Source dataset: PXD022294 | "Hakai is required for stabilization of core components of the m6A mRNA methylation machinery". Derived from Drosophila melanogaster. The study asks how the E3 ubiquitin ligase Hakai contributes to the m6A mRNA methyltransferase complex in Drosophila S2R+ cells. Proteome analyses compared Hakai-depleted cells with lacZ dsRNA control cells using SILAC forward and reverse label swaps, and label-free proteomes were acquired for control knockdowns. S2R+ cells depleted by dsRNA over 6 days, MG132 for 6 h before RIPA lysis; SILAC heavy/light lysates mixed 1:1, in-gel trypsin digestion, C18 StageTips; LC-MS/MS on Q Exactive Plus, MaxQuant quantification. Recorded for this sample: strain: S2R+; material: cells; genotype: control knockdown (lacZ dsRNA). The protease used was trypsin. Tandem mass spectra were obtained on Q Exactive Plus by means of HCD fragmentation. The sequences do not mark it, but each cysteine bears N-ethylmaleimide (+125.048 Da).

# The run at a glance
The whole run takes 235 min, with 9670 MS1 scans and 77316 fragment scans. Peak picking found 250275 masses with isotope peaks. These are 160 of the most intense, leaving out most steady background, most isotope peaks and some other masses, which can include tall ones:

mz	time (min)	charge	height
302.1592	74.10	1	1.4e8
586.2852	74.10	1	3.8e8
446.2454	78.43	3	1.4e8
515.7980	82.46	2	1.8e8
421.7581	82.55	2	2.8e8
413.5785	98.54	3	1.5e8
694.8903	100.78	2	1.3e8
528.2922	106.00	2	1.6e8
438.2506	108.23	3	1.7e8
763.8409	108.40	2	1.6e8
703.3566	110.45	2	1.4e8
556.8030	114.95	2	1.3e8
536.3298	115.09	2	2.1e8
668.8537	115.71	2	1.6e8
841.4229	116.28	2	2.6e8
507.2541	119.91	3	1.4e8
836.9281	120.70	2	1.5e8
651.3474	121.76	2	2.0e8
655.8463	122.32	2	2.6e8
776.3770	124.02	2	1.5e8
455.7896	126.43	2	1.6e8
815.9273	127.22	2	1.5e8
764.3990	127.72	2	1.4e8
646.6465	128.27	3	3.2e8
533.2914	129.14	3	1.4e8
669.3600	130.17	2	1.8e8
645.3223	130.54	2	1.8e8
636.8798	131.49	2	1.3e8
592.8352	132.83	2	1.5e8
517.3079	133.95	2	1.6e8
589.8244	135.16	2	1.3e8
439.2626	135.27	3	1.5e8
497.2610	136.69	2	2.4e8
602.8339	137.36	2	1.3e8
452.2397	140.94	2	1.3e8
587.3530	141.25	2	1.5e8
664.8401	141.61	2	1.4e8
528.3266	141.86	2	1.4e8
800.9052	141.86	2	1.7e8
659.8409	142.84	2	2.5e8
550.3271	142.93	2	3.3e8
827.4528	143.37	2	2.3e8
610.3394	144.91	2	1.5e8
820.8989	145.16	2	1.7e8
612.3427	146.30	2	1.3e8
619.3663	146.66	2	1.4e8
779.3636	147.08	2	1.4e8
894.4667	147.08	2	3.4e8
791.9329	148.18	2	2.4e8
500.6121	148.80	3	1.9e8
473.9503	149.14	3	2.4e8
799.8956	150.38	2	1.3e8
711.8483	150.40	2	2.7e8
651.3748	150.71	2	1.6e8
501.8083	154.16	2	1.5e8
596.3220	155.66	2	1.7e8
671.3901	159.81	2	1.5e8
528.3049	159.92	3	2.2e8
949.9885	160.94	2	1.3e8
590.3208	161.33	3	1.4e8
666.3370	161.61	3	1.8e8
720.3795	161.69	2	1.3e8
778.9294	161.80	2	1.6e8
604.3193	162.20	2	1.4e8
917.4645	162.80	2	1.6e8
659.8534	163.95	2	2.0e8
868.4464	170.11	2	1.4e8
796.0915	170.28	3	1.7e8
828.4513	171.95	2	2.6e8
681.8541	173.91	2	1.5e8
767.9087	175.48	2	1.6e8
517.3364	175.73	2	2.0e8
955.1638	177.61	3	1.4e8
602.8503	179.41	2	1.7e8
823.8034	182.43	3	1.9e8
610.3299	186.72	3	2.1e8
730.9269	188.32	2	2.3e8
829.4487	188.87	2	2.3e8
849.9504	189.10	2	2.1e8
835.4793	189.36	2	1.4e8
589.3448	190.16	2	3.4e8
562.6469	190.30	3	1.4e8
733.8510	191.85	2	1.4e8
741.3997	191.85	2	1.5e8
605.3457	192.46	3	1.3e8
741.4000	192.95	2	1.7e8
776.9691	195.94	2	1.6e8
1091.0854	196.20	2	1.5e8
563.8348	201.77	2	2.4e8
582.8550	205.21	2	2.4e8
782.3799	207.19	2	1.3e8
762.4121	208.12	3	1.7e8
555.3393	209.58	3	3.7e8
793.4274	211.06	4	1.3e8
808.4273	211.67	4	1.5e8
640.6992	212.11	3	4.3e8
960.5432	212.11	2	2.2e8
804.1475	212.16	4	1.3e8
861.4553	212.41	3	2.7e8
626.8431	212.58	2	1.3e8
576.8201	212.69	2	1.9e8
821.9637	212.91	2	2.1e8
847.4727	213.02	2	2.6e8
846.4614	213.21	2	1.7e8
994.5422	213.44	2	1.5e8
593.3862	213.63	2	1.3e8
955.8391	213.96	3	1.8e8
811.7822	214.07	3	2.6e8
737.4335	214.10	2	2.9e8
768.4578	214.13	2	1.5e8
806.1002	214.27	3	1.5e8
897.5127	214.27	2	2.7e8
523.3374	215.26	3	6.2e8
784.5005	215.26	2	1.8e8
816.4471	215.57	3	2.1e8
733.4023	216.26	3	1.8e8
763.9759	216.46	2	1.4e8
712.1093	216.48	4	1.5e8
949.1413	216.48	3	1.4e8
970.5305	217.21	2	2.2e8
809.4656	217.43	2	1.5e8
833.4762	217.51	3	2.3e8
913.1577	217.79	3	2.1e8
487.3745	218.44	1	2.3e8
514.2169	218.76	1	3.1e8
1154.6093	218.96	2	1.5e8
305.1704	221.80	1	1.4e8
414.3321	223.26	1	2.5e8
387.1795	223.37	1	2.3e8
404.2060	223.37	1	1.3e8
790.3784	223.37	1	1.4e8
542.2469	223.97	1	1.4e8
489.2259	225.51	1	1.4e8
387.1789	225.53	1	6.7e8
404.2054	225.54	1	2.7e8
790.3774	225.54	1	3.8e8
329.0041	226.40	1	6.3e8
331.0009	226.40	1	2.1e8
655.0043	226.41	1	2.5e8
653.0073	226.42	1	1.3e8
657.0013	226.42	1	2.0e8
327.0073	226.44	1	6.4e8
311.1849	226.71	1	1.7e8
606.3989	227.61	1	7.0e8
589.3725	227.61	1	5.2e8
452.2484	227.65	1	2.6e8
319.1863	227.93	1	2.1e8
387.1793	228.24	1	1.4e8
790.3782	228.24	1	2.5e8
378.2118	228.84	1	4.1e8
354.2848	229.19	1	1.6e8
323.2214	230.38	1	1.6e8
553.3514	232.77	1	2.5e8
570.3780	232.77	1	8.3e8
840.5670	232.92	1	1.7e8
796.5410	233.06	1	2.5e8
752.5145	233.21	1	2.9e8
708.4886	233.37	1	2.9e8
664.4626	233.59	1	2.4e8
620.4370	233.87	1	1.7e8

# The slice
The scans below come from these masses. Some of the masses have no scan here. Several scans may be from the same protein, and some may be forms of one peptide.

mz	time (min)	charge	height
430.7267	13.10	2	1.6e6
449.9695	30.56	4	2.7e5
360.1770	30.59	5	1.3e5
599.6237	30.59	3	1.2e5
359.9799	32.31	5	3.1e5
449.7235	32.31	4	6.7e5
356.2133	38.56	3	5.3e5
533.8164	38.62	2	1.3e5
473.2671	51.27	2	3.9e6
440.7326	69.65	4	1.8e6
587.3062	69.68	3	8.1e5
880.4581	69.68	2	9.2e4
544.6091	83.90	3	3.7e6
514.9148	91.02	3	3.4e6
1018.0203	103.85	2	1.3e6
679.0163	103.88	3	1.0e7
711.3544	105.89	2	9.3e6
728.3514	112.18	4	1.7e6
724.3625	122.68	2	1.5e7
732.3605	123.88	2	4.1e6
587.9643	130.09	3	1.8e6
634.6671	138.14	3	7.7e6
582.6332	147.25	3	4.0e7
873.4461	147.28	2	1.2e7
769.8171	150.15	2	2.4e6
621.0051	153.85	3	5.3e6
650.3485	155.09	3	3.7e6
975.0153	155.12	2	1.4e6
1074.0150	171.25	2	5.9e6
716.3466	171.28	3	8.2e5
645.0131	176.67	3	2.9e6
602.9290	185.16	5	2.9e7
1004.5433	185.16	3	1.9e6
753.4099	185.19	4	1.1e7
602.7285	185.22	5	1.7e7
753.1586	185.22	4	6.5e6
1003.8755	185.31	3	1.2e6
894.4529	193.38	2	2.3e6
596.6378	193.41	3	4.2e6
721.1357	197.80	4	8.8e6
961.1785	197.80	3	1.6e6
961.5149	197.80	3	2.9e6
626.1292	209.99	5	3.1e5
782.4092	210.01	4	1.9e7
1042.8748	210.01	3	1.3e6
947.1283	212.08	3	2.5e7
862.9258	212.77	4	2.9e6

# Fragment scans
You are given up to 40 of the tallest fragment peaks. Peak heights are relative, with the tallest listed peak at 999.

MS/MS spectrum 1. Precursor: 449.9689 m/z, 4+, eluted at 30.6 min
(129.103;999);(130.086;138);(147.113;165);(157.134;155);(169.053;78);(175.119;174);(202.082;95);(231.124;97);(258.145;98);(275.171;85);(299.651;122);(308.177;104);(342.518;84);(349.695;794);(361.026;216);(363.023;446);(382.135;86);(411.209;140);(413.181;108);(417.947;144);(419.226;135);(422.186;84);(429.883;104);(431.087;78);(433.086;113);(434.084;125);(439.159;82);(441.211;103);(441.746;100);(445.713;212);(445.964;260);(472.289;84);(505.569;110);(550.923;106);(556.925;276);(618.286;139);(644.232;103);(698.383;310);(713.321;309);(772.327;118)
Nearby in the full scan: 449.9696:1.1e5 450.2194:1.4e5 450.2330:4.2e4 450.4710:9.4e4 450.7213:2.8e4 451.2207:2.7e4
Peak identities:
y1+ +K 147.113
y2+ +Q 275.171
y5++ +GHE 299.651
y6+ +N(deam) 713.321
y9+++ +KAI 342.518
y11+++ +FD 429.883
y14+++ +HED 556.925
y14++++ 417.947
b6+ 772.327
b14+++ 550.923
y1-H2O+ 129.103
y1-NH3+ 130.086
y2-NH3+ 258.145
precursor-NH3++++ 445.713
HED internal 382.135
N(deam)GHE internal 439.159
precursor-NH3++++ 13C 445.964
Candidate: KHEDFDKAIN(deam)GHEQK, 0.98

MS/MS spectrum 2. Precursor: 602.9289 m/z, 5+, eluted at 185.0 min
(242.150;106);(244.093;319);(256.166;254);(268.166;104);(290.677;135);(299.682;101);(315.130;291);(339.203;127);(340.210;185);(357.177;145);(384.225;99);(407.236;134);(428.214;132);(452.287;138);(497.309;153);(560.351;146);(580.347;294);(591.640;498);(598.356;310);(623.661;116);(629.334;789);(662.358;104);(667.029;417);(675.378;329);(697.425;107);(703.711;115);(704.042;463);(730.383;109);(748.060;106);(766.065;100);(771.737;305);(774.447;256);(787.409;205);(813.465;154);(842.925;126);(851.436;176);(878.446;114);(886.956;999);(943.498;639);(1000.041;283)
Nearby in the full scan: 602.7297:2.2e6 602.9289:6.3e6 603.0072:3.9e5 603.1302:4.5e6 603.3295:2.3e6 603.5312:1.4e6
Peak identities:
y4+ 560.351
y5+ +D 675.378
y6+ +V 774.447
y12++ 730.383
y13++ +N 787.409
y14++ +Q 851.436
y15++ +A 886.956
y15+++ 591.640
y16++ +I 943.498
y16+++ 629.334
y17++ +L 1000.041
y17+++ 667.029
y19+++ +DQ 748.060
y20+++ +A 771.737
b3+ +IAA 256.166
b5+ +LQ 497.309
b6+ +T 598.356
b7+ +V 697.425
y14-NH3++ 842.925
y15-NH3++ 878.446
b6-H2O+ 580.347
LQ internal 242.150
DQ internal 244.093
ADQ internal 315.130
DQL internal 357.177
AALQ internal 384.225
ADQL internal 428.214
Candidate: IAALQTVADQLIAQNHYASNLVDEKRK with an M+1 precursor, 0.99

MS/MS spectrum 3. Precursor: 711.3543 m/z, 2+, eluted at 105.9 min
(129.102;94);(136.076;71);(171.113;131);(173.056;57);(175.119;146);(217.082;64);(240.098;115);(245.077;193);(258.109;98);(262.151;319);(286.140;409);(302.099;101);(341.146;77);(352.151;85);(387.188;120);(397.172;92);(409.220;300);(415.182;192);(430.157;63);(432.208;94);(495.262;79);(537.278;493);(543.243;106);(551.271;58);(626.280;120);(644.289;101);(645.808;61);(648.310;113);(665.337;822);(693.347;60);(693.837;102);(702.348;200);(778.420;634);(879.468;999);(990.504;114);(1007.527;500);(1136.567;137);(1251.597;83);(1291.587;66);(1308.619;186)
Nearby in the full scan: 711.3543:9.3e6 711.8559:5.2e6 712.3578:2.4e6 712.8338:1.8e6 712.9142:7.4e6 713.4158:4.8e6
Peak identities:
y1+ +R 175.119
y2+ +S 262.151
y3+ +F 409.220
y4+ +Q 537.278
y5+ +Q 665.337
y6+ +L 778.420
y7+ +T 879.468
y8+ +Q 1007.527
y9+ +E 1136.567
y10+ +D 1251.597
y11+ +G 1308.619
b2+ +LG 171.113
b3+ +D 286.140
b4+ +E 415.182
b5+ +Q 543.243
b6+ +T 644.289
y5-NH3+ 648.310
y8-NH3+ 990.504
y8-H2O++ 495.262
y11-NH3+ 1291.587
y11-H2O++ 645.808
b4-H2O+ 397.172
b6-H2O+ 626.280
a4+ 387.188
precursor-H2O++ 702.348
GD internal 173.056
DE-CO internal 217.082
EQ-H2O internal 240.098
DE internal 245.077
EQ internal 258.109
GDE internal 302.099
GDEQ internal 430.157
Candidate: LGDEQTLQQFSR, 0.99

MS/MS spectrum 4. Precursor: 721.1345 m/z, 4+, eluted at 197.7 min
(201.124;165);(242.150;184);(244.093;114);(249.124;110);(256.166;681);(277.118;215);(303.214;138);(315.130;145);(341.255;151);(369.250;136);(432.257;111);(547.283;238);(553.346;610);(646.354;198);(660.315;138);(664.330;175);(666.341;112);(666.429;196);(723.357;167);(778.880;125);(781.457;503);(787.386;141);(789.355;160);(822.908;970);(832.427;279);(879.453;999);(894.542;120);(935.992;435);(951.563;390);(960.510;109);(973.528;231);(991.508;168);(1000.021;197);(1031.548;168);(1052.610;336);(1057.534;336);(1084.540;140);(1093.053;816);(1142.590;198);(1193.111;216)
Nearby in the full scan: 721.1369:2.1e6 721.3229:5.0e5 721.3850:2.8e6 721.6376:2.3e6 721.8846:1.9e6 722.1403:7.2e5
Peak identities:
y2+ +KR 303.214
y3+ +E 432.257
y4+ +D 547.283
y5+ +V 646.354
y8+ +SNL 960.510
y9+ +A 1031.548
y11++ +HY 666.341
y12++ +N 723.357
y13++ +Q 787.386
y14++ +A 822.908
y15++ +I 879.453
y16++ +L 935.992
y17++ +Q 1000.021
y18++ +D 1057.534
y19++ +A 1093.053
y20++ +V 1142.590
y21++ +T 1193.111
b3+ +IAA 256.166
b4+ +L 369.250
y13-NH3++ 778.880
y17-NH3++ 991.508
y19-NH3++ 1084.540
a4+ 341.255
TV internal 201.124
LQ internal 242.150
DQ internal 244.093
ADQ internal 315.130
Candidate: IAALQTVADQLIAQNHYASNLVDEKR, 0.99
Looks chimeric with: EFLTGIDLPPAIR (2+, m/z 721.40): b2+ 277.118, y5+ 553.346, y6+ 666.429, y7+ 781.457, y8+ 894.542, y9+ 951.563, y10+ 1052.610

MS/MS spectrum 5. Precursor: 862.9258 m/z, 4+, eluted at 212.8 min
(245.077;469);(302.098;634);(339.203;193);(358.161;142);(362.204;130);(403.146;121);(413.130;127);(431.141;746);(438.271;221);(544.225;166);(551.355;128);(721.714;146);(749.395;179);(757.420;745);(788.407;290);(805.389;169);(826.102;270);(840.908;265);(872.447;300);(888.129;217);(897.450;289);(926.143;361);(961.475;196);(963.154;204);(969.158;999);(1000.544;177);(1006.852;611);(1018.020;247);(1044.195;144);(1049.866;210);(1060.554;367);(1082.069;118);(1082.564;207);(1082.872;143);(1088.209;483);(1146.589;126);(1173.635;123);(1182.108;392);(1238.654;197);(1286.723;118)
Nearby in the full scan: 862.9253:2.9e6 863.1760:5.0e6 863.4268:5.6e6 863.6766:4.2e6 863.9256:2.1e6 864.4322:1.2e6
Peak identities:
y3+ +QSK 362.204
y7+ 757.420
y8+ +D 872.447
y9+ +K 1000.544
y14++ 805.389
y15++ +A 840.908
y16++ +L 897.450
y17++ +Q 961.475
y18++ +L 1018.020
y19++ +K 1082.069
y19+++ 721.714
y20++ +E 1146.589
y21++ +A 1182.108
y21+++ 788.407
y22++ +I 1238.654
y22+++ 826.102
y23+++ +W 888.129
y24+++ +N 926.143
y25+++ +E 969.158
y26+++ +I 1006.852
y27+++ +E 1049.866
y28+++ +D 1088.209
b3+ +DAD 302.098
b4+ +E 431.141
b5+ +I 544.225
b4-H2O+ 413.130
a4+ 403.146
DE internal 245.077
DEI internal 358.161
y19++ 13C 1082.564
Candidate: DADEIENWIAEKLQLATEESYKDPANIQSK, 0.99

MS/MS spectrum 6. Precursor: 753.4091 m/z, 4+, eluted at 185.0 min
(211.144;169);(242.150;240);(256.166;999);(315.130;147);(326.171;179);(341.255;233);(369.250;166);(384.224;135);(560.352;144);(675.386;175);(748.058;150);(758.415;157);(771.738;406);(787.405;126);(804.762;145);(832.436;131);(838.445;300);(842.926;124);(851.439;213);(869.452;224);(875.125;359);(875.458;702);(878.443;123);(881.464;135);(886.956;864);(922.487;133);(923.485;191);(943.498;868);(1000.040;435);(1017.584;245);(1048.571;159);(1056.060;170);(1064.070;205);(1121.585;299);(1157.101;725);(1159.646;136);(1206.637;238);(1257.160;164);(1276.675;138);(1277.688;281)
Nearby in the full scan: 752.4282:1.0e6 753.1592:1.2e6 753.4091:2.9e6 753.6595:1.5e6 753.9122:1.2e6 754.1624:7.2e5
Peak identities:
y4+ 560.352
y5+ +D 675.386
y10+ 1159.646
y13++ +NHY 787.405
y14++ +Q 851.439
y15++ +A 886.956
y16++ +I 943.498
y17++ +L 1000.040
y18++ +Q 1064.070
y19++ +D 1121.585
y19+++ 748.058
y20++ +A 1157.101
y20+++ 771.738
y21++ +V 1206.637
y21+++ 804.762
y22++ +T 1257.160
y22+++ 838.445
b3+ +IAA 256.166
b4+ +L 369.250
y14-NH3++ 842.926
y15-NH3++ 878.443
a4+ 341.255
LQ internal 242.150
ADQ internal 315.130
AALQ internal 384.224
Candidate: IAALQTVADQLIAQNHYASNLVDEKRK with an M+1 precursor, 0.99

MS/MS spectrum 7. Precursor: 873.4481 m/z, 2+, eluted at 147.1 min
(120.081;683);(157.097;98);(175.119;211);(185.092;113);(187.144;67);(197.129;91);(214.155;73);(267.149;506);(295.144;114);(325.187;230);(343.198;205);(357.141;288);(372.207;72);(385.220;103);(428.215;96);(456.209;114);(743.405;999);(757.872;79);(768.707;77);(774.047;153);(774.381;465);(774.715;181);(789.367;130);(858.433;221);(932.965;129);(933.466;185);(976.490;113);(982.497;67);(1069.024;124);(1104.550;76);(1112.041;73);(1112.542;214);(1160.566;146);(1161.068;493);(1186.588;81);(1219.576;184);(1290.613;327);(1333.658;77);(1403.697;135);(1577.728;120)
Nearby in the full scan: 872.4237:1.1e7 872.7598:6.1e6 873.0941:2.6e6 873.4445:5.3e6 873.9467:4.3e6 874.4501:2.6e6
Peak identities:
y3+ +THK 385.220
y7+ 976.490
y8+ +Q 1104.550
y9+ +D 1219.576
y10+ +A 1290.613
y11+ +I 1403.697
b3+ +LTQ 343.198
y12-NH3++ 757.872
b2-H2O+ 197.129
b3-H2O+ 325.187
a2+ 187.144
QIAD internal 428.215
Candidate: LTQIADQWEYLTHK, 0.90

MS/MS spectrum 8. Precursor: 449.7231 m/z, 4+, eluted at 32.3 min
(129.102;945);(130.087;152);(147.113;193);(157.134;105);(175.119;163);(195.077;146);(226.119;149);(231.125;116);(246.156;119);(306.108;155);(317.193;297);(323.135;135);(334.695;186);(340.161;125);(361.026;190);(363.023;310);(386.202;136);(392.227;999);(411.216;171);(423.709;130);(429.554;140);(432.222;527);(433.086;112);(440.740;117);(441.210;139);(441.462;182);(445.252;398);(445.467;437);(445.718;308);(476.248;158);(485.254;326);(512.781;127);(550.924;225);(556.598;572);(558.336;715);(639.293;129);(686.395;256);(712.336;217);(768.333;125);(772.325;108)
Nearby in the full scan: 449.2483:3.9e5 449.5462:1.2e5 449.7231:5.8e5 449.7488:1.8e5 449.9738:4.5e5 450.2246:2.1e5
Relative to scan 1, this peptide measures about 0.98 Da lighter. Shared peaks include scan 1's b6+ and y1+. Shifted by that mass, divided by the ion's charge: scan 1's y6+ to 712.336, y11+++ to 429.554, y14+++ to 556.598.
Peak identities:
y1+ +K 147.113
y6+ 712.336
y9++ +KAI 512.781
y11+++ +FD 429.554
y14+++ +HED 556.598
b6+ 772.325
y1-H2O+ 129.102
y1-NH3+ 130.087
y3-H2O+ 386.202
b5-H2O+ 639.293
precursor-NH3++++ 445.467
precursor-NH3++++ 13C 445.718
Candidate: KHEDFDKAINGHEQK, 0.90

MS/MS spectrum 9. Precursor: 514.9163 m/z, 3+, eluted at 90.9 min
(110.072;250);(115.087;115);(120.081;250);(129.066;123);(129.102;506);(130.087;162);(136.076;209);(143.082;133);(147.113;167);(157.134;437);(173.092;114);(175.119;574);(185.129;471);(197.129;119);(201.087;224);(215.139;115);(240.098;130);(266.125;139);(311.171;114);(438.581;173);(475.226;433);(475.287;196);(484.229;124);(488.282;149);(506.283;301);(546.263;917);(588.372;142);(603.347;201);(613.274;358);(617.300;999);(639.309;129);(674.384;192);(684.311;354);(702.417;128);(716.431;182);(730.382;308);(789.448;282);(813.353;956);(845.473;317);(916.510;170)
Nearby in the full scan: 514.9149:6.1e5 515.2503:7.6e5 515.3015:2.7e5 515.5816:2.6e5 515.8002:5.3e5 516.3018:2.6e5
Peak identities:
y1+ +R 175.119
y4+ +NAD 475.226
y5+ +A 546.263
y6+ +A 617.300
y7+ +L 730.382
y12++ 639.309
b2+ +HQ 266.125
b4+ +AF 484.229
b5+ +E 613.274
b6+ +A 684.311
b7+ +E 813.353
AA-CO internal 115.087
AA internal 143.082
LA-CO internal 157.134
EA-CO internal 173.092
LA internal 185.129
EA internal 201.087
H immonium 110.072
F immonium 120.081
Candidate: HQAFEAELAANADR, 0.99

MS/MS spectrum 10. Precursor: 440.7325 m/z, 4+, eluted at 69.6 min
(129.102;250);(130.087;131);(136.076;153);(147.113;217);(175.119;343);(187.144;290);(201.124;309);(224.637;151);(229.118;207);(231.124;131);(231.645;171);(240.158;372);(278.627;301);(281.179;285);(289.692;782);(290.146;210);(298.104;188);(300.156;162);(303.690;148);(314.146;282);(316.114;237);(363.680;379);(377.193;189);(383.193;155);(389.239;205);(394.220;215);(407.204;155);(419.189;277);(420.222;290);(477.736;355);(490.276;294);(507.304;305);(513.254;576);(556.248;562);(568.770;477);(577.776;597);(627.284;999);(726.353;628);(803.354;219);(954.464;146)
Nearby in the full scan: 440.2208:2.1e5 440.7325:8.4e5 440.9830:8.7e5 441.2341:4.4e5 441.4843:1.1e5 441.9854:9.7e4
Peak identities:
y1+ +R 175.119
y2+ +D 290.146
y3+ +E 419.189
y4+ +H 556.248
y4++ 278.627
y5+ +A 627.284
y5++ 314.146
y6+ +V 726.353
y6++ 363.680
y7++ +I 420.222
y8+ +D 954.464
y8++ 477.736
y9++ +A 513.254
y10++ +E 577.776
b3+ +KHQ 394.220
b4+ +L 507.304
b5++ +V 303.690
y10-H2O++ 568.770
b3-NH3+ 377.193
b4-NH3+ 490.276
VE-CO internal 201.124
VE internal 229.118
EAD-H2O internal 298.104
VEA internal 300.156
EAD internal 316.114
Candidate: KHQLVEADIVAHEDR, 0.99

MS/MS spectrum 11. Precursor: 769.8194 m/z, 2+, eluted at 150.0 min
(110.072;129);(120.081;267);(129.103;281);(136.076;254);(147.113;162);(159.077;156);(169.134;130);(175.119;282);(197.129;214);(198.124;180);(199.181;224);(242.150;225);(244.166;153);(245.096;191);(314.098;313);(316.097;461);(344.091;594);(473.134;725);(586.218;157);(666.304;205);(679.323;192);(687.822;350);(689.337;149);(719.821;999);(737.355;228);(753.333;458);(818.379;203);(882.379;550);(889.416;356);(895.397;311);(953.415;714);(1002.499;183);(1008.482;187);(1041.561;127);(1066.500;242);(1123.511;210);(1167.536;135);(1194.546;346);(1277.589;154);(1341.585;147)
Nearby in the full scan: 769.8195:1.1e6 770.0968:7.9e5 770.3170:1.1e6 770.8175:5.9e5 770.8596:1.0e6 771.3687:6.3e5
Peak identities:
y1+ +R 175.119
y5+ 666.304
y6+ +S 753.333
y7+ +E 882.379
y8+ +A 953.415
y9+ +L 1066.500
b2+ +DC 344.091
b3+ +E 473.134
b4+ +L 586.218
y6-CH4SO+ 689.337
y7-CH4SO+ 818.379
y8-CH4SO+ 889.416
y9-CH4SO+ 1002.499
a2+ 316.097
Candidate: DCELAESWM(ox)SAR, 0.99

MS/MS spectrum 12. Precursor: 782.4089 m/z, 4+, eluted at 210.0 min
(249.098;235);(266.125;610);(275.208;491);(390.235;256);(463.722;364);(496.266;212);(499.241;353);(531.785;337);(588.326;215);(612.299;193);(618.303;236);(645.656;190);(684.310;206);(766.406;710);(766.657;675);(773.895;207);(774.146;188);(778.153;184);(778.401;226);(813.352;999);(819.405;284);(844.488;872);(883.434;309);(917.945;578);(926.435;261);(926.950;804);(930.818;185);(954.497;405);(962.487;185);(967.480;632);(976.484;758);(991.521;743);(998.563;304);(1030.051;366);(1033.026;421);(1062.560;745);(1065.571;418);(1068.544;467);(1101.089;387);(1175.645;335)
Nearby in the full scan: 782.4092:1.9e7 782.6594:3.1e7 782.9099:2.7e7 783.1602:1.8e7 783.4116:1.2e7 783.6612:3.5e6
Relative to scan 9, the neutral mass is about 1583.88 Da heavier. The peaks in common include that scan's b2+, b6+ and b7+.
Peak identities:
y2+ +KK 275.208
y3+ +D 390.235
y8+ 844.488
y9+ +M(ox) 991.521
y9++ 496.266
y10+ +A 1062.560
y10++ 531.785
y11+ +L 1175.645
y11++ 588.326
y19++ 1030.051
y20++ +A 1065.571
y21++ +A 1101.089
y26+++ 930.818
y27+++ +A 954.497
b2+ +HQ 266.125
b6+ 684.310
b7+ +E 813.352
b8+ +L 926.435
b8++ 463.722
b9++ +A 499.241
b15++ 819.405
b16++ +Q 883.434
b17++ +S 926.950
b17+++ 618.303
b18++ +V 976.484
b19++ +L 1033.026
b20++ +A 1068.544
y10-CH4SO+ 998.563
b2-NH3+ 249.098
b17-H2O++ 917.945
b18-H2O++ 967.480
precursor-CH4SO++++ 766.406
precursor-NH3++++ 778.153
precursor-CH4SO++++ 13C 766.657
precursor-NH3++++ 13C 778.401
Candidate: HQAFEAELAANADRIQSVLAM(ox)GGNLIDKK, 0.99

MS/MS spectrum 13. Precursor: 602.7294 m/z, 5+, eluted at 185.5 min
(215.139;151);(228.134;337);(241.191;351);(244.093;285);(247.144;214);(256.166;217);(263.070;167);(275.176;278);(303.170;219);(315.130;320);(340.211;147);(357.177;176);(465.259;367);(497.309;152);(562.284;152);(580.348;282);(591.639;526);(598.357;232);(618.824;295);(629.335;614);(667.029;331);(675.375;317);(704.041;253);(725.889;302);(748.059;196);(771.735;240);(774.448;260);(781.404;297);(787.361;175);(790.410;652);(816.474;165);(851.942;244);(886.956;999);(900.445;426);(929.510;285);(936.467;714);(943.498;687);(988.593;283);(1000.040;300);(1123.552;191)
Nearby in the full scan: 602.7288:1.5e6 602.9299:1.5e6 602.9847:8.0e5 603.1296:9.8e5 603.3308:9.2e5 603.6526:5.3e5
Compared with scan 4, this peptide measures about 128.10 Da heavier. The peaks in common include scan 4's b3+. Shifted by that mass, divided by the ion's charge: scan 4's y4+ to 675.375 (y5+ here), y5+ to 774.448 (y6+ here), y14++ to 886.956 (y15++ here), y15++ to 943.498 (y16++ here), y16++ to 1000.040 (y17++ here).
Peak identities:
y5+ 675.375
y6+ +V 774.448
y15++ 886.956
y15+++ 591.639
y16++ +I 943.498
y16+++ 629.335
y17++ +L 1000.040
y17+++ 667.029
y19+++ +DQ 748.059
y20+++ +A 771.735
b3+ +IAA 256.166
b5+ +LQ 497.309
b6+ +T 598.357
b6-H2O+ 580.348
NL internal 228.134
DQ internal 244.093
ADQ internal 315.130
DQL internal 357.177
Candidate: IAALQTVADQLIAQNHYASNLVDEKRK, 0.90

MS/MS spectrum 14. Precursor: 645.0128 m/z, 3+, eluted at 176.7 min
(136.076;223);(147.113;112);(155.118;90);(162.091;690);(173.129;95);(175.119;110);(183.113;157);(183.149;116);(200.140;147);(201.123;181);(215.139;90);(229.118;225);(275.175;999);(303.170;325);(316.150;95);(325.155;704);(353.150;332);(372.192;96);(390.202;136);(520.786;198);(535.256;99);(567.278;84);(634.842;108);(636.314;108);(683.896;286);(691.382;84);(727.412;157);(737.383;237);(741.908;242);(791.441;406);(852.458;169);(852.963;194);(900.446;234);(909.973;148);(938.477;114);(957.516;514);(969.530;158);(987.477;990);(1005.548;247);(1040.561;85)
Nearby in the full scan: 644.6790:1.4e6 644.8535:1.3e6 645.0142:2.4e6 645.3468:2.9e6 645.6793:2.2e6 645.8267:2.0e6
Peak identities:
y1+ +R 175.119
y8+ 957.516
y12++ 683.896
y13++ +S 727.412
y15++ +SY 852.458
y16++ +D 909.973
b2+ +LD 229.118
b3+ +S 316.150
a2+ 201.123
Y immonium 136.076
y15++ 13C 852.963
Candidate: LDSYSPLAKPLLSGWER with an M+1 precursor, 0.90

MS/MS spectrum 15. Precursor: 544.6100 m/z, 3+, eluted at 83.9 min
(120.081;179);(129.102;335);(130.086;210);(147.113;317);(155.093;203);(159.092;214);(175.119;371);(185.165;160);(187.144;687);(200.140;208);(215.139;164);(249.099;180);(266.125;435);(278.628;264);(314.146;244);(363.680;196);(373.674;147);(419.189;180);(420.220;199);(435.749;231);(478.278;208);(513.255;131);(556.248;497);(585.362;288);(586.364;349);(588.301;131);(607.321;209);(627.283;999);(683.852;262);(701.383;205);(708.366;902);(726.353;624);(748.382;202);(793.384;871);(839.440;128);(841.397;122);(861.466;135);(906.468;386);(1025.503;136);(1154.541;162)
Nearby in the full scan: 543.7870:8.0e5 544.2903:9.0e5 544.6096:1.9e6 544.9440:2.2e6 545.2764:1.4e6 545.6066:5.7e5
Against scan 10, the neutral mass is about 128.09 Da lighter. Shared peaks include scan 10's y4+, y4++, y5+, y5++, y6+, y6++, y7++ and y9++. Shifted by that mass: that scan's b3+ to 266.125 (b2+ here).
Peak identities:
y1+ +R 175.119
y3+ +ED 419.189
y4+ +H 556.248
y4++ 278.628
y5+ +A 627.283
y5++ 314.146
y6+ +V 726.353
y6++ 363.680
y7+ +I 839.440
y7++ 420.220
y9+ +AD 1025.503
y9++ 513.255
y10+ +E 1154.541
y12++ +LV 683.852
b2+ +HQ 266.125
b4+ +LV 478.278
b5+ +E 607.321
b7+ +AD 793.384
b8+ +I 906.468
b2-NH3+ 249.099
Candidate: HQLVEADIVAHEDR, 0.99

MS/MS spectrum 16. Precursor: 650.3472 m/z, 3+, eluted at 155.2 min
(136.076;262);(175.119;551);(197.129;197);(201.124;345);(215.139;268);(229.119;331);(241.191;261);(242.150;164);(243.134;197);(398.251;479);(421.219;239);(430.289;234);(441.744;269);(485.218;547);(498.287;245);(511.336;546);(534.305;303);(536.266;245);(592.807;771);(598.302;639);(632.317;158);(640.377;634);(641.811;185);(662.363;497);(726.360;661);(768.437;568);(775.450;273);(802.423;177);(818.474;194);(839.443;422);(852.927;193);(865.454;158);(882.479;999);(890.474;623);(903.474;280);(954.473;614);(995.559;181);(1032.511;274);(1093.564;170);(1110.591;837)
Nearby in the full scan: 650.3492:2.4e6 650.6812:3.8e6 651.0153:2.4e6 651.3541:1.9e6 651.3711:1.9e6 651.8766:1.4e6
Peak identities:
y1+ +R 175.119
y3+ +YM(ox) 485.218
y4+ +L 598.302
y5+ +Q 726.360
y6+ +L 839.443
y7+ +D 954.473
b3+ +RLQ 398.251
b4+ +L 511.336
b5+ +E 640.377
b6+ +Q 768.437
b7+ +N 882.479
b7++ 441.744
b8+ +L 995.559
b8++ 498.287
b9+ +D 1110.591
y3-CH4SO+ 421.219
y4-CH4SO+ 534.305
y5-CH4SO+ 662.363
y6-CH4SO+ 775.450
y7-CH4SO+ 890.474
b7-NH3+ 865.454
b9-NH3+ 1093.564
LD-CO internal 201.124
LE-CO internal 215.139
LD internal 229.119
LQ internal 242.150
LE internal 243.134
Y immonium 136.076
Candidate: RLQLEQNLDLQLYM(ox)R, 0.99

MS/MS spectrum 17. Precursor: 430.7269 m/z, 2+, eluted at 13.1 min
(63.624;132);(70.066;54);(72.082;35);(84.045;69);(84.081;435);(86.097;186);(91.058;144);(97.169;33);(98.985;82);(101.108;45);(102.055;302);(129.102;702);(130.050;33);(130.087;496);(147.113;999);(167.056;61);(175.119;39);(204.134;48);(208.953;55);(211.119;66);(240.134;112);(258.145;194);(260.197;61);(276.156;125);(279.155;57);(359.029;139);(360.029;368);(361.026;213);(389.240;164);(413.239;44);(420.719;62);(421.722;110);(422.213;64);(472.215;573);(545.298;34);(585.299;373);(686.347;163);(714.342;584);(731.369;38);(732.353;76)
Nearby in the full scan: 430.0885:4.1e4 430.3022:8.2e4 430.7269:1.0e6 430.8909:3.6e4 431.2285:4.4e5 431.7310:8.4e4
Peak identities:
y1+ +K 147.113
y2+ +E 276.156
y3+ +L 389.240
b4+ 472.215
b5+ +L 585.299
b6+ +E 714.342
y1-H2O+ 129.102
y1-NH3+ 130.087
y2-H2O+ 258.145
b2-NH3+ 211.119
a6+ 686.347
precursor-H2O++ 421.722
precursor-NH3++ 422.213
E-H2O immonium 84.045
K-NH3 immonium 84.081
L/I immonium 86.097
K immonium 101.108
E immonium 102.055
Candidate: AREDLEK, 0.95

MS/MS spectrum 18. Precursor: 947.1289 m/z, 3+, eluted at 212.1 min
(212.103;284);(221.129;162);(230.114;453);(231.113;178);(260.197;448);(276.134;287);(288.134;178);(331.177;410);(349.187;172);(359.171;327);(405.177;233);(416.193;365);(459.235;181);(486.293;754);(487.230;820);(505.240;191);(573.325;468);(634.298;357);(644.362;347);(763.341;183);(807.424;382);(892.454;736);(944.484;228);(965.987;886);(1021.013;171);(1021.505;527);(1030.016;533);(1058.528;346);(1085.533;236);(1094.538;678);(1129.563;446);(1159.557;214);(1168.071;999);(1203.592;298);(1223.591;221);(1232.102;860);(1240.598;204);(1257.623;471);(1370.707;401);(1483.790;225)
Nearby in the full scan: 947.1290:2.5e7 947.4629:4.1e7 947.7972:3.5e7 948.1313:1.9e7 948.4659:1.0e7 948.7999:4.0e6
Peak identities:
y2+ +IK 260.197
y4+ +PE 486.293
y5+ +S 573.325
y6+ +A 644.362
y7+ +Y 807.424
y8+ +H 944.484
y9+ +N 1058.528
y10+ +A 1129.563
y11+ +Q 1257.623
y12+ +L 1370.707
y13+ +L 1483.790
y16++ +GNE 892.454
y17++ +F 965.987
y18++ +Q 1030.016
y19++ +E 1094.538
y20++ +F 1168.071
y21++ +A 1203.592
y22++ +G 1232.102
b3+ +AGT 230.114
b6+ +FGA 505.240
y11-NH3+ 1240.598
y18-H2O++ 1021.013
y18-NH3++ 1021.505
y19-H2O++ 1085.533
y20-NH3++ 1159.557
y22-NH3++ 1223.591
b3-H2O+ 212.103
b4-H2O+ 359.171
b5-H2O+ 416.193
b6-H2O+ 487.230
b7-H2O+ 634.298
b8-H2O+ 763.341
QF internal 276.134
FEQ internal 405.177
Candidate: AGTFGAFEQFGNELLQANHYASPEIK, 0.99

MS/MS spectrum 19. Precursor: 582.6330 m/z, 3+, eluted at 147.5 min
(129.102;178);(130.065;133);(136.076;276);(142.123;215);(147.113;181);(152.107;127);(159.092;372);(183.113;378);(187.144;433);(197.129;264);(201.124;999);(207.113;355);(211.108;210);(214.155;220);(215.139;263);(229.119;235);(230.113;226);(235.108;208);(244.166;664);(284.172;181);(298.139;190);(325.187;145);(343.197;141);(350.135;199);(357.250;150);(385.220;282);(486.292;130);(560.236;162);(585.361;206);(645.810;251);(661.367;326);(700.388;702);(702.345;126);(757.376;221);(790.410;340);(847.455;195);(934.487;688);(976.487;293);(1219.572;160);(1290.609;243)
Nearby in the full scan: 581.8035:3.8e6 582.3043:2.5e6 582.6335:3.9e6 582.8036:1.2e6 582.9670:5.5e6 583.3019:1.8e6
Same neutral mass as scan 7, in a different charge state and at about the same time. Shared peaks include that scan's b3+, y3+, y7+, y9+ and y10+.
Peak identities:
y1+ +K 147.113
y2+ +H 284.172
y3+ +T 385.220
y5+ +YL 661.367
y6+ +E 790.410
y7+ +W 976.487
y9+ +DQ 1219.572
y10+ +A 1290.609
y10++ 645.810
y11++ +I 702.345
b2+ +LT 215.139
b3+ +Q 343.197
y1-H2O+ 129.102
y12-H2O++ 757.376
b2-H2O+ 197.129
b3-H2O+ 325.187
a2+ 187.144
Y immonium 136.076
W immonium 159.092
Candidate: LTQIADQWEYLTHK, 0.99

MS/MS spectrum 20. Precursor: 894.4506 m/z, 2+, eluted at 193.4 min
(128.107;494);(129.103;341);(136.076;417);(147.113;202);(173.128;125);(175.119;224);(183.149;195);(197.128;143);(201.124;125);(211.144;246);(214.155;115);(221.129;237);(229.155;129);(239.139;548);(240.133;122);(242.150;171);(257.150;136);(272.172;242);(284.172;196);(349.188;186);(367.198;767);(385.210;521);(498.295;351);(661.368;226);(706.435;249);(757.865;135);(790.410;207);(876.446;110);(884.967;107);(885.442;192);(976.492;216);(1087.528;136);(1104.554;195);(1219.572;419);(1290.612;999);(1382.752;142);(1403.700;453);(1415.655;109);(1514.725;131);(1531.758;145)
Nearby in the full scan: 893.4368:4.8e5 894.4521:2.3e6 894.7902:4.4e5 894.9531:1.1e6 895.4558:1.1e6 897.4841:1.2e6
Compared with scan 7, the neutral mass is about 42.01 Da heavier. Recurring here: that scan's y7+, y8+ and y9+. Shifted by that mass: scan 7's b3+ to 385.210.
Peak identities:
y1+ +K 147.113
y2+ +H 284.172
y5+ +YLT 661.368
y6+ +E 790.410
y7+ +W 976.492
y8+ +Q 1104.554
y9+ +D 1219.572
y12+ +QIA 1531.758
b2+ +(ac)-LT 257.150
b3+ +Q 385.210
b4+ +I 498.295
b10+ 1290.612
b11+ +L 1403.700
y1-H2O+ 129.103
y8-NH3+ 1087.528
y12-NH3+ 1514.725
y12-NH3++ 757.865
b2-H2O+ 239.139
b3-H2O+ 367.198
a1+ 128.107
a2+ 229.155
precursor-H2O++ 885.442
QI-CO internal 214.155
QI internal 242.150
Y immonium 136.076
Candidate: (ac)-LTQIADQWEYLTHK, 0.80 or something else, 0.20

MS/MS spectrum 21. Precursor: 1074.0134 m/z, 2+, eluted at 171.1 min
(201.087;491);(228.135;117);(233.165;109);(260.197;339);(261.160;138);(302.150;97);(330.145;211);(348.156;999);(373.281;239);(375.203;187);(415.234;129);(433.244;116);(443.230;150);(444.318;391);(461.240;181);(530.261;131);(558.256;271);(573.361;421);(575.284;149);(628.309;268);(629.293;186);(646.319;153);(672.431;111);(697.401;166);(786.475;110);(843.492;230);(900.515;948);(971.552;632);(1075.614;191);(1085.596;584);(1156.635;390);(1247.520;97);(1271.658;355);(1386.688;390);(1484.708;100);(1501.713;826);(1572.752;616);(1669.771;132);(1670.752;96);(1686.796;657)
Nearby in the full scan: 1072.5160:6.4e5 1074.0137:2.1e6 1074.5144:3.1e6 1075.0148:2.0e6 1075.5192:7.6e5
Peak identities:
y2+ +IK 260.197
y3+ +L 373.281
y4+ +A 444.318
y5+ +E 573.361
y6+ +V 672.431
y7+ +N 786.475
y8+ +G 843.492
y9+ +G 900.515
y10+ +A 971.552
y11+ +N 1085.596
y12+ +A 1156.635
y13+ +D 1271.658
y14+ +D 1386.688
y15+ +D 1501.713
y16+ +A 1572.752
y17+ +N 1686.796
b2+ +EA 201.087
b3+ +F 348.156
b4+ +L 461.240
b5+ +N 575.284
b6+ +A 646.319
b12+ 1247.520
y17-NH3+ 1669.771
b3-H2O+ 330.145
b4-H2O+ 443.230
b5-NH3+ 558.256
b6-H2O+ 628.309
b6-NH3+ 629.293
a4+ 433.244
LN internal 228.135
FL-CO internal 233.165
FL internal 261.160
FLN internal 375.203
Candidate: EAFLNADDDANAGGNVEALIK, 0.99

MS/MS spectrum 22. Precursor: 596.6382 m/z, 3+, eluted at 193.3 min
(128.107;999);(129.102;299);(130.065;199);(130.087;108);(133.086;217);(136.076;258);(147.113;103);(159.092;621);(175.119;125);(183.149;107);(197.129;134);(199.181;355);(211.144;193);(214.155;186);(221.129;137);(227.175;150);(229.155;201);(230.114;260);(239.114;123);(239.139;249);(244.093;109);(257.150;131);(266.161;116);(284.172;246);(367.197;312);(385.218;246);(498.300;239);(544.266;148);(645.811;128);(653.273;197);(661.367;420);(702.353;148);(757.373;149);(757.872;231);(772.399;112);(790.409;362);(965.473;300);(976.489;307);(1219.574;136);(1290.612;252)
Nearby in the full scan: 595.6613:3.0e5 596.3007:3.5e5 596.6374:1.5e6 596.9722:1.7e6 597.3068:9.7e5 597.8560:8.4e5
Against scan 7, the neutral mass is about 42.01 Da heavier. Recurring here: that scan's y3+, y7+ and y9+.
Peak identities:
y1+ +K 147.113
y2+ +H 284.172
y3+ +T 385.218
y5+ +YL 661.367
y6+ +E 790.409
y7+ +W 976.489
y9+ +DQ 1219.574
y10++ +A 645.811
y11++ +I 702.353
b2+ +(ac)-LT 257.150
b10+ 1290.612
y1-H2O+ 129.102
y1-NH3+ 130.087
y2-H2O+ 266.161
y6-H2O+ 772.399
y8-NH3++ 544.266
y12-H2O++ 757.373
y12-NH3++ 757.872
b2-H2O+ 239.139
b3-H2O+ 367.197
a1+ 128.107
a2+ 229.155
TQ internal 230.114
TH internal 239.114
DQ internal 244.093
Y immonium 136.076
W immonium 159.092
Candidate: (ac)-LTQIADQWEYLTHK, 0.80 or something else, 0.20

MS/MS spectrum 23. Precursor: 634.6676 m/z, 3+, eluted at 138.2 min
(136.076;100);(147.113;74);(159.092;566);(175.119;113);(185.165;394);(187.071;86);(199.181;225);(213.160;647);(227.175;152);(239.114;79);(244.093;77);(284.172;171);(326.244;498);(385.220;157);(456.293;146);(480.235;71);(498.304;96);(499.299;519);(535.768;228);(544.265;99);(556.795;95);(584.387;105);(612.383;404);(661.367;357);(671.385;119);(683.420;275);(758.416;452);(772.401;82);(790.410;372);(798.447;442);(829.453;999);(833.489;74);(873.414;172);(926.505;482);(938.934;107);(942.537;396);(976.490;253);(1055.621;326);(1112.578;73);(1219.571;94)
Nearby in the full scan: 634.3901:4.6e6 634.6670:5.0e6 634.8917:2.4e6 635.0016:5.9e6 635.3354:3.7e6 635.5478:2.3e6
Compared with scan 7, the neutral mass is about 156.10 Da heavier. Shared peaks include that scan's y3+, y7+ and y9+. Shifted by that mass: scan 7's b3+ to 499.299 (b4+ here).
Peak identities:
y1+ +K 147.113
y2+ +H 284.172
y3+ +T 385.220
y4+ +L 498.304
y5+ +Y 661.367
y6+ +E 790.410
y7+ +W 976.490
y9+ +DQ 1219.571
b4+ 499.299
b5+ +I 612.383
b6+ +A 683.420
b7+ +D 798.447
b8+ +Q 926.505
b9+ +W 1112.578
b9++ 556.795
y6-H2O+ 772.401
y7-NH3++ 480.235
y8-NH3++ 544.265
a5+ 584.387
AD internal 187.071
TH internal 239.114
DQ internal 244.093
Y immonium 136.076
W immonium 159.092
Candidate: RLTQIADQWEYLTHK, 0.99
Looks chimeric with: LVLIASNTPALR (2+, m/z 634.39): y1+ 175.119, b2+ 213.160, b3+ 326.244, y4+ 456.293, y6+ 671.385, y7+ 758.416, y8+ 829.453, y9+ 942.537, y10+ 1055.621

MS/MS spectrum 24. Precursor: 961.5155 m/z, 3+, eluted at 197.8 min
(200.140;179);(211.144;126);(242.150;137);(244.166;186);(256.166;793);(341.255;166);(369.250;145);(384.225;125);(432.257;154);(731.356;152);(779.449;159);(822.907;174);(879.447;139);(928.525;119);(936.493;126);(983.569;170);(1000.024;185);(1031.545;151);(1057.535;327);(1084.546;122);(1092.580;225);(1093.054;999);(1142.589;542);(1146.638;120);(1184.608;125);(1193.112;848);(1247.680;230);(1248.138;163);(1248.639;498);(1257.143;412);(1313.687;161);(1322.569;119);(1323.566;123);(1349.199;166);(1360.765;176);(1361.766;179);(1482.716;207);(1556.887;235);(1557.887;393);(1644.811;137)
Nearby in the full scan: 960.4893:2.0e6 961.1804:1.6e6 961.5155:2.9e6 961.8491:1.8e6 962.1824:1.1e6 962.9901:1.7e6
Peak identities:
y3+ +EKR 432.257
y9+ 1031.545
y14+ 1644.811
y14++ 822.907
y15++ +I 879.447
y17++ +QL 1000.024
y18++ +D 1057.535
y19++ +A 1093.054
y20++ +V 1142.589
y21++ +T 1193.112
y22++ +Q 1257.143
y23++ +L 1313.687
y24++ +A 1349.199
b3+ +IAA 256.166
b4+ +L 369.250
y19-NH3++ 1084.546
y21-NH3++ 1184.608
y22-H2O++ 1248.138
y22-NH3++ 1248.639
a4+ 341.255
LQ internal 242.150
AALQ internal 384.225
Candidate: IAALQTVADQLIAQNHYASNLVDEKR with an M+1 precursor, 0.90

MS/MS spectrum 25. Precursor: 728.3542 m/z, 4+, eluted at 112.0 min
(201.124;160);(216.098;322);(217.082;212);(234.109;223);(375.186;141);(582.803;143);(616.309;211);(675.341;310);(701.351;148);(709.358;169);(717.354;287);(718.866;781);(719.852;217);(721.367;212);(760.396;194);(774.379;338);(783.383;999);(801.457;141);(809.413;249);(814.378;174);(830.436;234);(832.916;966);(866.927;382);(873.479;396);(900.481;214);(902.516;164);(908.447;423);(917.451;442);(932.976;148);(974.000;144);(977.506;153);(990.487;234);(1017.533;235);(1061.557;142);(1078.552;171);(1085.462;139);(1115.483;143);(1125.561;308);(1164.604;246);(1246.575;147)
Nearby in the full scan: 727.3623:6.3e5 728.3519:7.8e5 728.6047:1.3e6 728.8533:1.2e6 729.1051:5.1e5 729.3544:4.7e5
Peak identities:
y7+ 801.457
y8+ +T 902.516
y9+ +D 1017.533
y10+ +F 1164.604
y10++ 582.803
y12++ +GQ 675.341
y13++ +S 718.866
y14++ +E 783.383
y15++ +V 832.916
y17++ +SL 932.976
y18++ +D 990.487
b11+ 1246.575
y14-H2O++ 774.379
b10-H2O+ 1115.483
SL internal 201.124
ES internal 217.082
Candidate: IKDM(ox)NNQADSLVESGQFDTAGIQEKR, 0.90

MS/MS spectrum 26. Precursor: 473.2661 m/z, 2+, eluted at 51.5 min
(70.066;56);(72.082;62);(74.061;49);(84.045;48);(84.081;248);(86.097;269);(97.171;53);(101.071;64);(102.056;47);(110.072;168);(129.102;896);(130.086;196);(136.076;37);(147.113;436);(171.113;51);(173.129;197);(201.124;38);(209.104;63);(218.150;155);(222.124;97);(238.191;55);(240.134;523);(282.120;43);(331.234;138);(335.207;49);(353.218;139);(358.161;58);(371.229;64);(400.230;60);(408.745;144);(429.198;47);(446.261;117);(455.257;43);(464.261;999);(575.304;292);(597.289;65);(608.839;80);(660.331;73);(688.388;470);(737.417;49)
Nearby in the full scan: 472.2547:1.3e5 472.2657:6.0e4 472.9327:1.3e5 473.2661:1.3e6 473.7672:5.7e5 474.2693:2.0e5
Peak identities:
y1+ +K 147.113
y2+ +A 218.150
y3+ +L 331.234
y4+ +D 446.261
y5+ +E 575.304
y6+ +I 688.388
y7++ +K 408.745
b3+ +EKI 371.229
y1-H2O+ 129.102
y1-NH3+ 130.086
y2-NH3+ 201.124
y7-NH3++ 400.230
b2-H2O+ 240.134
b3-H2O+ 353.218
b5-H2O+ 597.289
a1+ 102.056
precursor-H2O++ 464.261
IED internal 358.161
EDLA internal 429.198
E-H2O immonium 84.045
K-NH3 immonium 84.081
L/I immonium 86.097
Candidate: EKIEDLAK, 0.99

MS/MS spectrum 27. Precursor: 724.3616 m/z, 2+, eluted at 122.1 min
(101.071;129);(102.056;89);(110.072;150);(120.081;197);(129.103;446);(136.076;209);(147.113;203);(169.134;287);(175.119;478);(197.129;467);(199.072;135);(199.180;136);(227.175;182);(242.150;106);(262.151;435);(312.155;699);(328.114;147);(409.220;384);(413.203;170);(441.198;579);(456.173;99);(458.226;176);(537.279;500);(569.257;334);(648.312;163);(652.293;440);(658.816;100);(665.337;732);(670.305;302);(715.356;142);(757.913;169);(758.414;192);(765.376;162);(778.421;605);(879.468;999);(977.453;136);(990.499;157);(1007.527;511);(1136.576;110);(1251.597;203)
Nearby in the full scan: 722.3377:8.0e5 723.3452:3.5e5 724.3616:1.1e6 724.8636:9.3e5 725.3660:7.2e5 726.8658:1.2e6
Relative to scan 3, the neutral mass is about 26.01 Da heavier. Shared peaks include that scan's y3+, y4+, y5+, y6+, y7+, y8+, y9+ and y10+. Shifted by that mass: scan 3's b2+ to 197.129, b3+ to 312.155, b4+ to 441.198, b5+ to 569.257, b6+ to 670.305.
Peak identities:
y1+ +R 175.119
y2+ +S 262.151
y3+ +F 409.220
y4+ +Q 537.279
y5+ +Q 665.337
y6+ +L 778.421
y7+ +T 879.468
y8+ +Q 1007.527
y9+ +E 1136.576
y10+ +D 1251.597
b2+ +(+26)-LG 197.129
b3+ +D 312.155
b4+ +E 441.198
b5+ +Q 569.257
b6+ +T 670.305
y5-NH3+ 648.312
y8-NH3+ 990.499
b6-H2O+ 652.293
b7-H2O+ 765.376
a2+ 169.134
a4+ 413.203
precursor-H2O++ 715.356
LQ internal 242.150
Q immonium 101.071
E immonium 102.056
F immonium 120.081
Candidate: (+26)-LGDEQTLQQFSR, 0.90

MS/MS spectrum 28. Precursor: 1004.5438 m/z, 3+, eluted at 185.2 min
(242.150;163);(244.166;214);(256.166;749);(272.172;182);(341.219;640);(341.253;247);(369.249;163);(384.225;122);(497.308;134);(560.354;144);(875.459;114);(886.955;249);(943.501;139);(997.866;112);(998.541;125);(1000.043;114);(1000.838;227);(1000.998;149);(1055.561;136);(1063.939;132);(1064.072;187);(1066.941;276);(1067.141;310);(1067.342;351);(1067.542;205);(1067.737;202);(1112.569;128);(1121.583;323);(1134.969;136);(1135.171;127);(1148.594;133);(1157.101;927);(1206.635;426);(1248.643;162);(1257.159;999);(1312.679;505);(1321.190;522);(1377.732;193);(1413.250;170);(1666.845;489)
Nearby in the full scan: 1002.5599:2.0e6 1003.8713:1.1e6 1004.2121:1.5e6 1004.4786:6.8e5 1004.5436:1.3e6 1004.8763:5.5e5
Peak identities:
y4+ 560.354
y15++ 886.955
y16++ +I 943.501
y17++ +L 1000.043
y18++ +Q 1064.072
y19++ +D 1121.583
y20++ +A 1157.101
y21++ +V 1206.635
y22++ +T 1257.159
y23++ +Q 1321.190
y24++ +L 1377.732
y25++ +A 1413.250
b3+ +IAA 256.166
b4+ +L 369.249
b5+ +Q 497.308
y18-NH3++ 1055.561
y19-H2O++ 1112.569
y20-NH3++ 1148.594
y22-NH3++ 1248.643
y23-NH3++ 1312.679
a4+ 341.253
precursor-H2O+++ 997.866
LQ internal 242.150
AALQ internal 384.225
Candidate: IAALQTVADQLIAQNHYASNLVDEKRK with an M+2 precursor, 0.90

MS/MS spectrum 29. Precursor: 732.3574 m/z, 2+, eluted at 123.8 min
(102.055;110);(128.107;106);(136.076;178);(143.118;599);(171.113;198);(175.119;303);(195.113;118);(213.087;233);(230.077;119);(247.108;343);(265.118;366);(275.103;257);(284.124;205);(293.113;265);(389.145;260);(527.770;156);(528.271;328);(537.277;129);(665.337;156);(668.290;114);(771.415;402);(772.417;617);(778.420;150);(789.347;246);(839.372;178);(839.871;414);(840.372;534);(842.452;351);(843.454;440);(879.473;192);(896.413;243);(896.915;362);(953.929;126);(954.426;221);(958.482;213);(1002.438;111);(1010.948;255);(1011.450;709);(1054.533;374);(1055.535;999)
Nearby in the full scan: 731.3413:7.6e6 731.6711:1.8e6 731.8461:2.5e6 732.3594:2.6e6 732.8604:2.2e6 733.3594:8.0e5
Peak identities: no ion series assigned
Candidate: not identified

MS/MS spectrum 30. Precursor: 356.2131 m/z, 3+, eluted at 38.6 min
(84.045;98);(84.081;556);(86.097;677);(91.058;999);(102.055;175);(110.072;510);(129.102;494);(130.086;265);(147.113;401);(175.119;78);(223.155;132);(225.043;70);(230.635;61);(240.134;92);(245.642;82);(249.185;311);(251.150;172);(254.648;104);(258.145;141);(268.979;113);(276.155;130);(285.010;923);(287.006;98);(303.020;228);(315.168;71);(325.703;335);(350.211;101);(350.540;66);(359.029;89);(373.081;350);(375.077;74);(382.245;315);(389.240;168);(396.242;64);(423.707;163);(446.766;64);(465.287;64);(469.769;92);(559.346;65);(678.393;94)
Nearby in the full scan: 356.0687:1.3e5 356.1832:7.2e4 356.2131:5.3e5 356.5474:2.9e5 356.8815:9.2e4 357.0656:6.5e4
Peak identities:
y1+ +K 147.113
y2+ +E 276.155
y3+ +I 389.240
y5+ +GL 559.346
y8++ +LKE 465.287
b2+ +HL 251.150
b4++ +KE 254.648
b6+ +GL 678.393
b7++ +I 396.242
y1-H2O+ 129.102
y1-NH3+ 130.086
y2-H2O+ 258.145
b4-H2O++ 245.642
a2+ 223.155
precursor-H2O+++ 350.211
precursor-NH3+++ 350.540
KEG internal 315.168
E-H2O immonium 84.045
K-NH3 immonium 84.081
L/I immonium 86.097
E immonium 102.055
H immonium 110.072
Candidate: HLKEGLIEK, 0.99

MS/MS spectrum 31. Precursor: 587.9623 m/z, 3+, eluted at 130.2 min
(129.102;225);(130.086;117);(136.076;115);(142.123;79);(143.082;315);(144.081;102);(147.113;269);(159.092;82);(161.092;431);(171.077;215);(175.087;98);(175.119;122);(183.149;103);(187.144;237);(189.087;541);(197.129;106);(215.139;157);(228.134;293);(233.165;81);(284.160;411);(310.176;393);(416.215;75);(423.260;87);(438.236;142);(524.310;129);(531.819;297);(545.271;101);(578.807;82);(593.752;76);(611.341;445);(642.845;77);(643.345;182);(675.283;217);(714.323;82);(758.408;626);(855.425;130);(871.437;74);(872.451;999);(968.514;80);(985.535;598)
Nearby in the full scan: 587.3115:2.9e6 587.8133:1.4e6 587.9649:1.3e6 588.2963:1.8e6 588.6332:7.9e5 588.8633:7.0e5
Peak identities: no ion series assigned
Candidate: no reliable match

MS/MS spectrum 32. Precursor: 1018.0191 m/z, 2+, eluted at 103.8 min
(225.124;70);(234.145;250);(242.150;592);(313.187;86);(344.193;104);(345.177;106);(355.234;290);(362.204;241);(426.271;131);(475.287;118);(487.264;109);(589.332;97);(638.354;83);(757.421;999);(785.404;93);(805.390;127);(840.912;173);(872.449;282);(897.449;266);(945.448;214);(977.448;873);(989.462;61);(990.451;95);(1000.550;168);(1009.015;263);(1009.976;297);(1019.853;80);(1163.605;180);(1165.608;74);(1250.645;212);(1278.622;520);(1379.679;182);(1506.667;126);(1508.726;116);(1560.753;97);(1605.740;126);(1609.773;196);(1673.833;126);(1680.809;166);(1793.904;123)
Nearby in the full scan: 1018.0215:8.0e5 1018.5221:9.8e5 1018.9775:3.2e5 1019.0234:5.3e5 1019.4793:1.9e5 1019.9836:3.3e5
Against scan 5, this peptide measures about 1413.65 Da lighter. The peaks in common include scan 5's y3+, y7+, y9+, y14++, y15++ and y16++.
Peak identities:
y2+ +SK 234.145
y3+ +Q 362.204
y4+ +I 475.287
y5+ +N 589.332
y7+ +PA 757.421
y9+ +KD 1000.550
y11+ +SY 1250.645
y12+ +E 1379.679
y13+ +E 1508.726
y14+ +T 1609.773
y14++ 805.390
y15+ +A 1680.809
y15++ 840.912
y16+ +L 1793.904
y16++ 897.449
b2+ +LQ 242.150
b3+ +L 355.234
b4+ +A 426.271
b7+ +TEE 785.404
b10+ +SYK 1163.605
b11+ +D 1278.622
b14+ +PAN 1560.753
b15+ +I 1673.833
y3-H2O+ 344.193
y3-NH3+ 345.177
b2-NH3+ 225.124
b6-H2O+ 638.354
precursor-H2O++ 1009.015
QLA internal 313.187
Candidate: LQLATEESYKDPANIQSK, 0.99

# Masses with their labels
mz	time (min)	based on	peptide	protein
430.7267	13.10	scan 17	AREDLEK	alpha-Spec
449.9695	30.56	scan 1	KHEDFDKAIN(deam)GHEQK	alpha-Spec
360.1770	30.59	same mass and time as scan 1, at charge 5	KHEDFDKAIN(deam)GHEQK	alpha-Spec
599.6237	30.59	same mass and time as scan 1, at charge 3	KHEDFDKAIN(deam)GHEQK	alpha-Spec
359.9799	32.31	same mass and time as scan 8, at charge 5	KHEDFDKAINGHEQK	alpha-Spec
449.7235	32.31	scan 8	KHEDFDKAINGHEQK	alpha-Spec
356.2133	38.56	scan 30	HLKEGLIEK	alpha-Spec
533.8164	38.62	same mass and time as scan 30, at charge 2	HLKEGLIEK	alpha-Spec
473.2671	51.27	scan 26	EKIEDLAK	alpha-Spec
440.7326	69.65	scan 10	KHQLVEADIVAHEDR	alpha-Spec
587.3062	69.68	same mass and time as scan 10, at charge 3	KHQLVEADIVAHEDR	alpha-Spec
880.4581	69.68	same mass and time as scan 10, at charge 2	KHQLVEADIVAHEDR	alpha-Spec
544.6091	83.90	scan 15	HQLVEADIVAHEDR	alpha-Spec
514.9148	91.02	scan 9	HQAFEAELAANADR	alpha-Spec
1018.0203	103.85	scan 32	LQLATEESYKDPANIQSK	alpha-Spec
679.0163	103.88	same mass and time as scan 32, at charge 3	LQLATEESYKDPANIQSK	alpha-Spec
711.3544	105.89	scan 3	LGDEQTLQQFSR	alpha-Spec
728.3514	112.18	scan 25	IKDM(ox)NNQADSLVESGQFDTAGIQEKR	alpha-Spec
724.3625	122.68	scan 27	(+26)-LGDEQTLQQFSR	alpha-Spec
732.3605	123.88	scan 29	not assigned	-
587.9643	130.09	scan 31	not assigned	-
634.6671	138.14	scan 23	RLTQIADQWEYLTHK	alpha-Spec
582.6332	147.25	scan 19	LTQIADQWEYLTHK	alpha-Spec
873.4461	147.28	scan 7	LTQIADQWEYLTHK	alpha-Spec
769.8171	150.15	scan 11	DCELAESWM(ox)SAR	alpha-Spec
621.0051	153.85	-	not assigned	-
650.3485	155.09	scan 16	RLQLEQNLDLQLYM(ox)R	alpha-Spec
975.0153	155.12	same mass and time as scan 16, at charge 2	RLQLEQNLDLQLYM(ox)R	alpha-Spec
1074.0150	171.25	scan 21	EAFLNADDDANAGGNVEALIK	alpha-Spec
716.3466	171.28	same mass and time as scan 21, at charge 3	EAFLNADDDANAGGNVEALIK	alpha-Spec
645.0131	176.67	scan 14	LDSYSPLAKPLLSGWER with an M+1 precursor	-
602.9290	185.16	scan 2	IAALQTVADQLIAQNHYASNLVDEKRK with an M+1 precursor	alpha-Spec
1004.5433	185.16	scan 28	IAALQTVADQLIAQNHYASNLVDEKRK with an M+2 precursor	alpha-Spec
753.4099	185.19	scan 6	IAALQTVADQLIAQNHYASNLVDEKRK with an M+1 precursor	alpha-Spec
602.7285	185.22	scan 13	IAALQTVADQLIAQNHYASNLVDEKRK	alpha-Spec
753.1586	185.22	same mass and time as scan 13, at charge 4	IAALQTVADQLIAQNHYASNLVDEKRK	alpha-Spec
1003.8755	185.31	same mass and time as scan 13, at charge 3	IAALQTVADQLIAQNHYASNLVDEKRK	alpha-Spec
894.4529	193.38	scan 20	(ac)-LTQIADQWEYLTHK (uncertain)	alpha-Spec, if the peptide is right
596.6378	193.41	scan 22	(ac)-LTQIADQWEYLTHK (uncertain)	alpha-Spec, if the peptide is right
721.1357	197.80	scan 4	IAALQTVADQLIAQNHYASNLVDEKR	alpha-Spec
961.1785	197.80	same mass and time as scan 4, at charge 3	IAALQTVADQLIAQNHYASNLVDEKR	alpha-Spec
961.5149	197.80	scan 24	IAALQTVADQLIAQNHYASNLVDEKR with an M+1 precursor	alpha-Spec
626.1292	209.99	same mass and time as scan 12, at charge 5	HQAFEAELAANADRIQSVLAM(ox)GGNLIDKK	alpha-Spec
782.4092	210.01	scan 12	HQAFEAELAANADRIQSVLAM(ox)GGNLIDKK	alpha-Spec
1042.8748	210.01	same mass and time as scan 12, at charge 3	HQAFEAELAANADRIQSVLAM(ox)GGNLIDKK	alpha-Spec
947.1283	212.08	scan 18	AGTFGAFEQFGNELLQANHYASPEIK	alpha-Spec
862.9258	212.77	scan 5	DADEIENWIAEKLQLATEESYKDPANIQSK	alpha-Spec

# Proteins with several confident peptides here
- Scans 1, 2, 3, 4, 5, 6, 7, 8, 9, 10, 11, 12, 13, 15, 16, 17, 18, 19, 21, 23, 24, 25, 26, 27, 28, 30 and 32: 20 peptides of Spectrin alpha chain (alpha-Spec, P13395). These scans cover residues 1340-1380, 1386-1475, 1483-1491, 1495-1536, 1540-1568, 1580-1594 and 1647-1687 of its 2415 residues. Scans 20 and 22 may belong here too.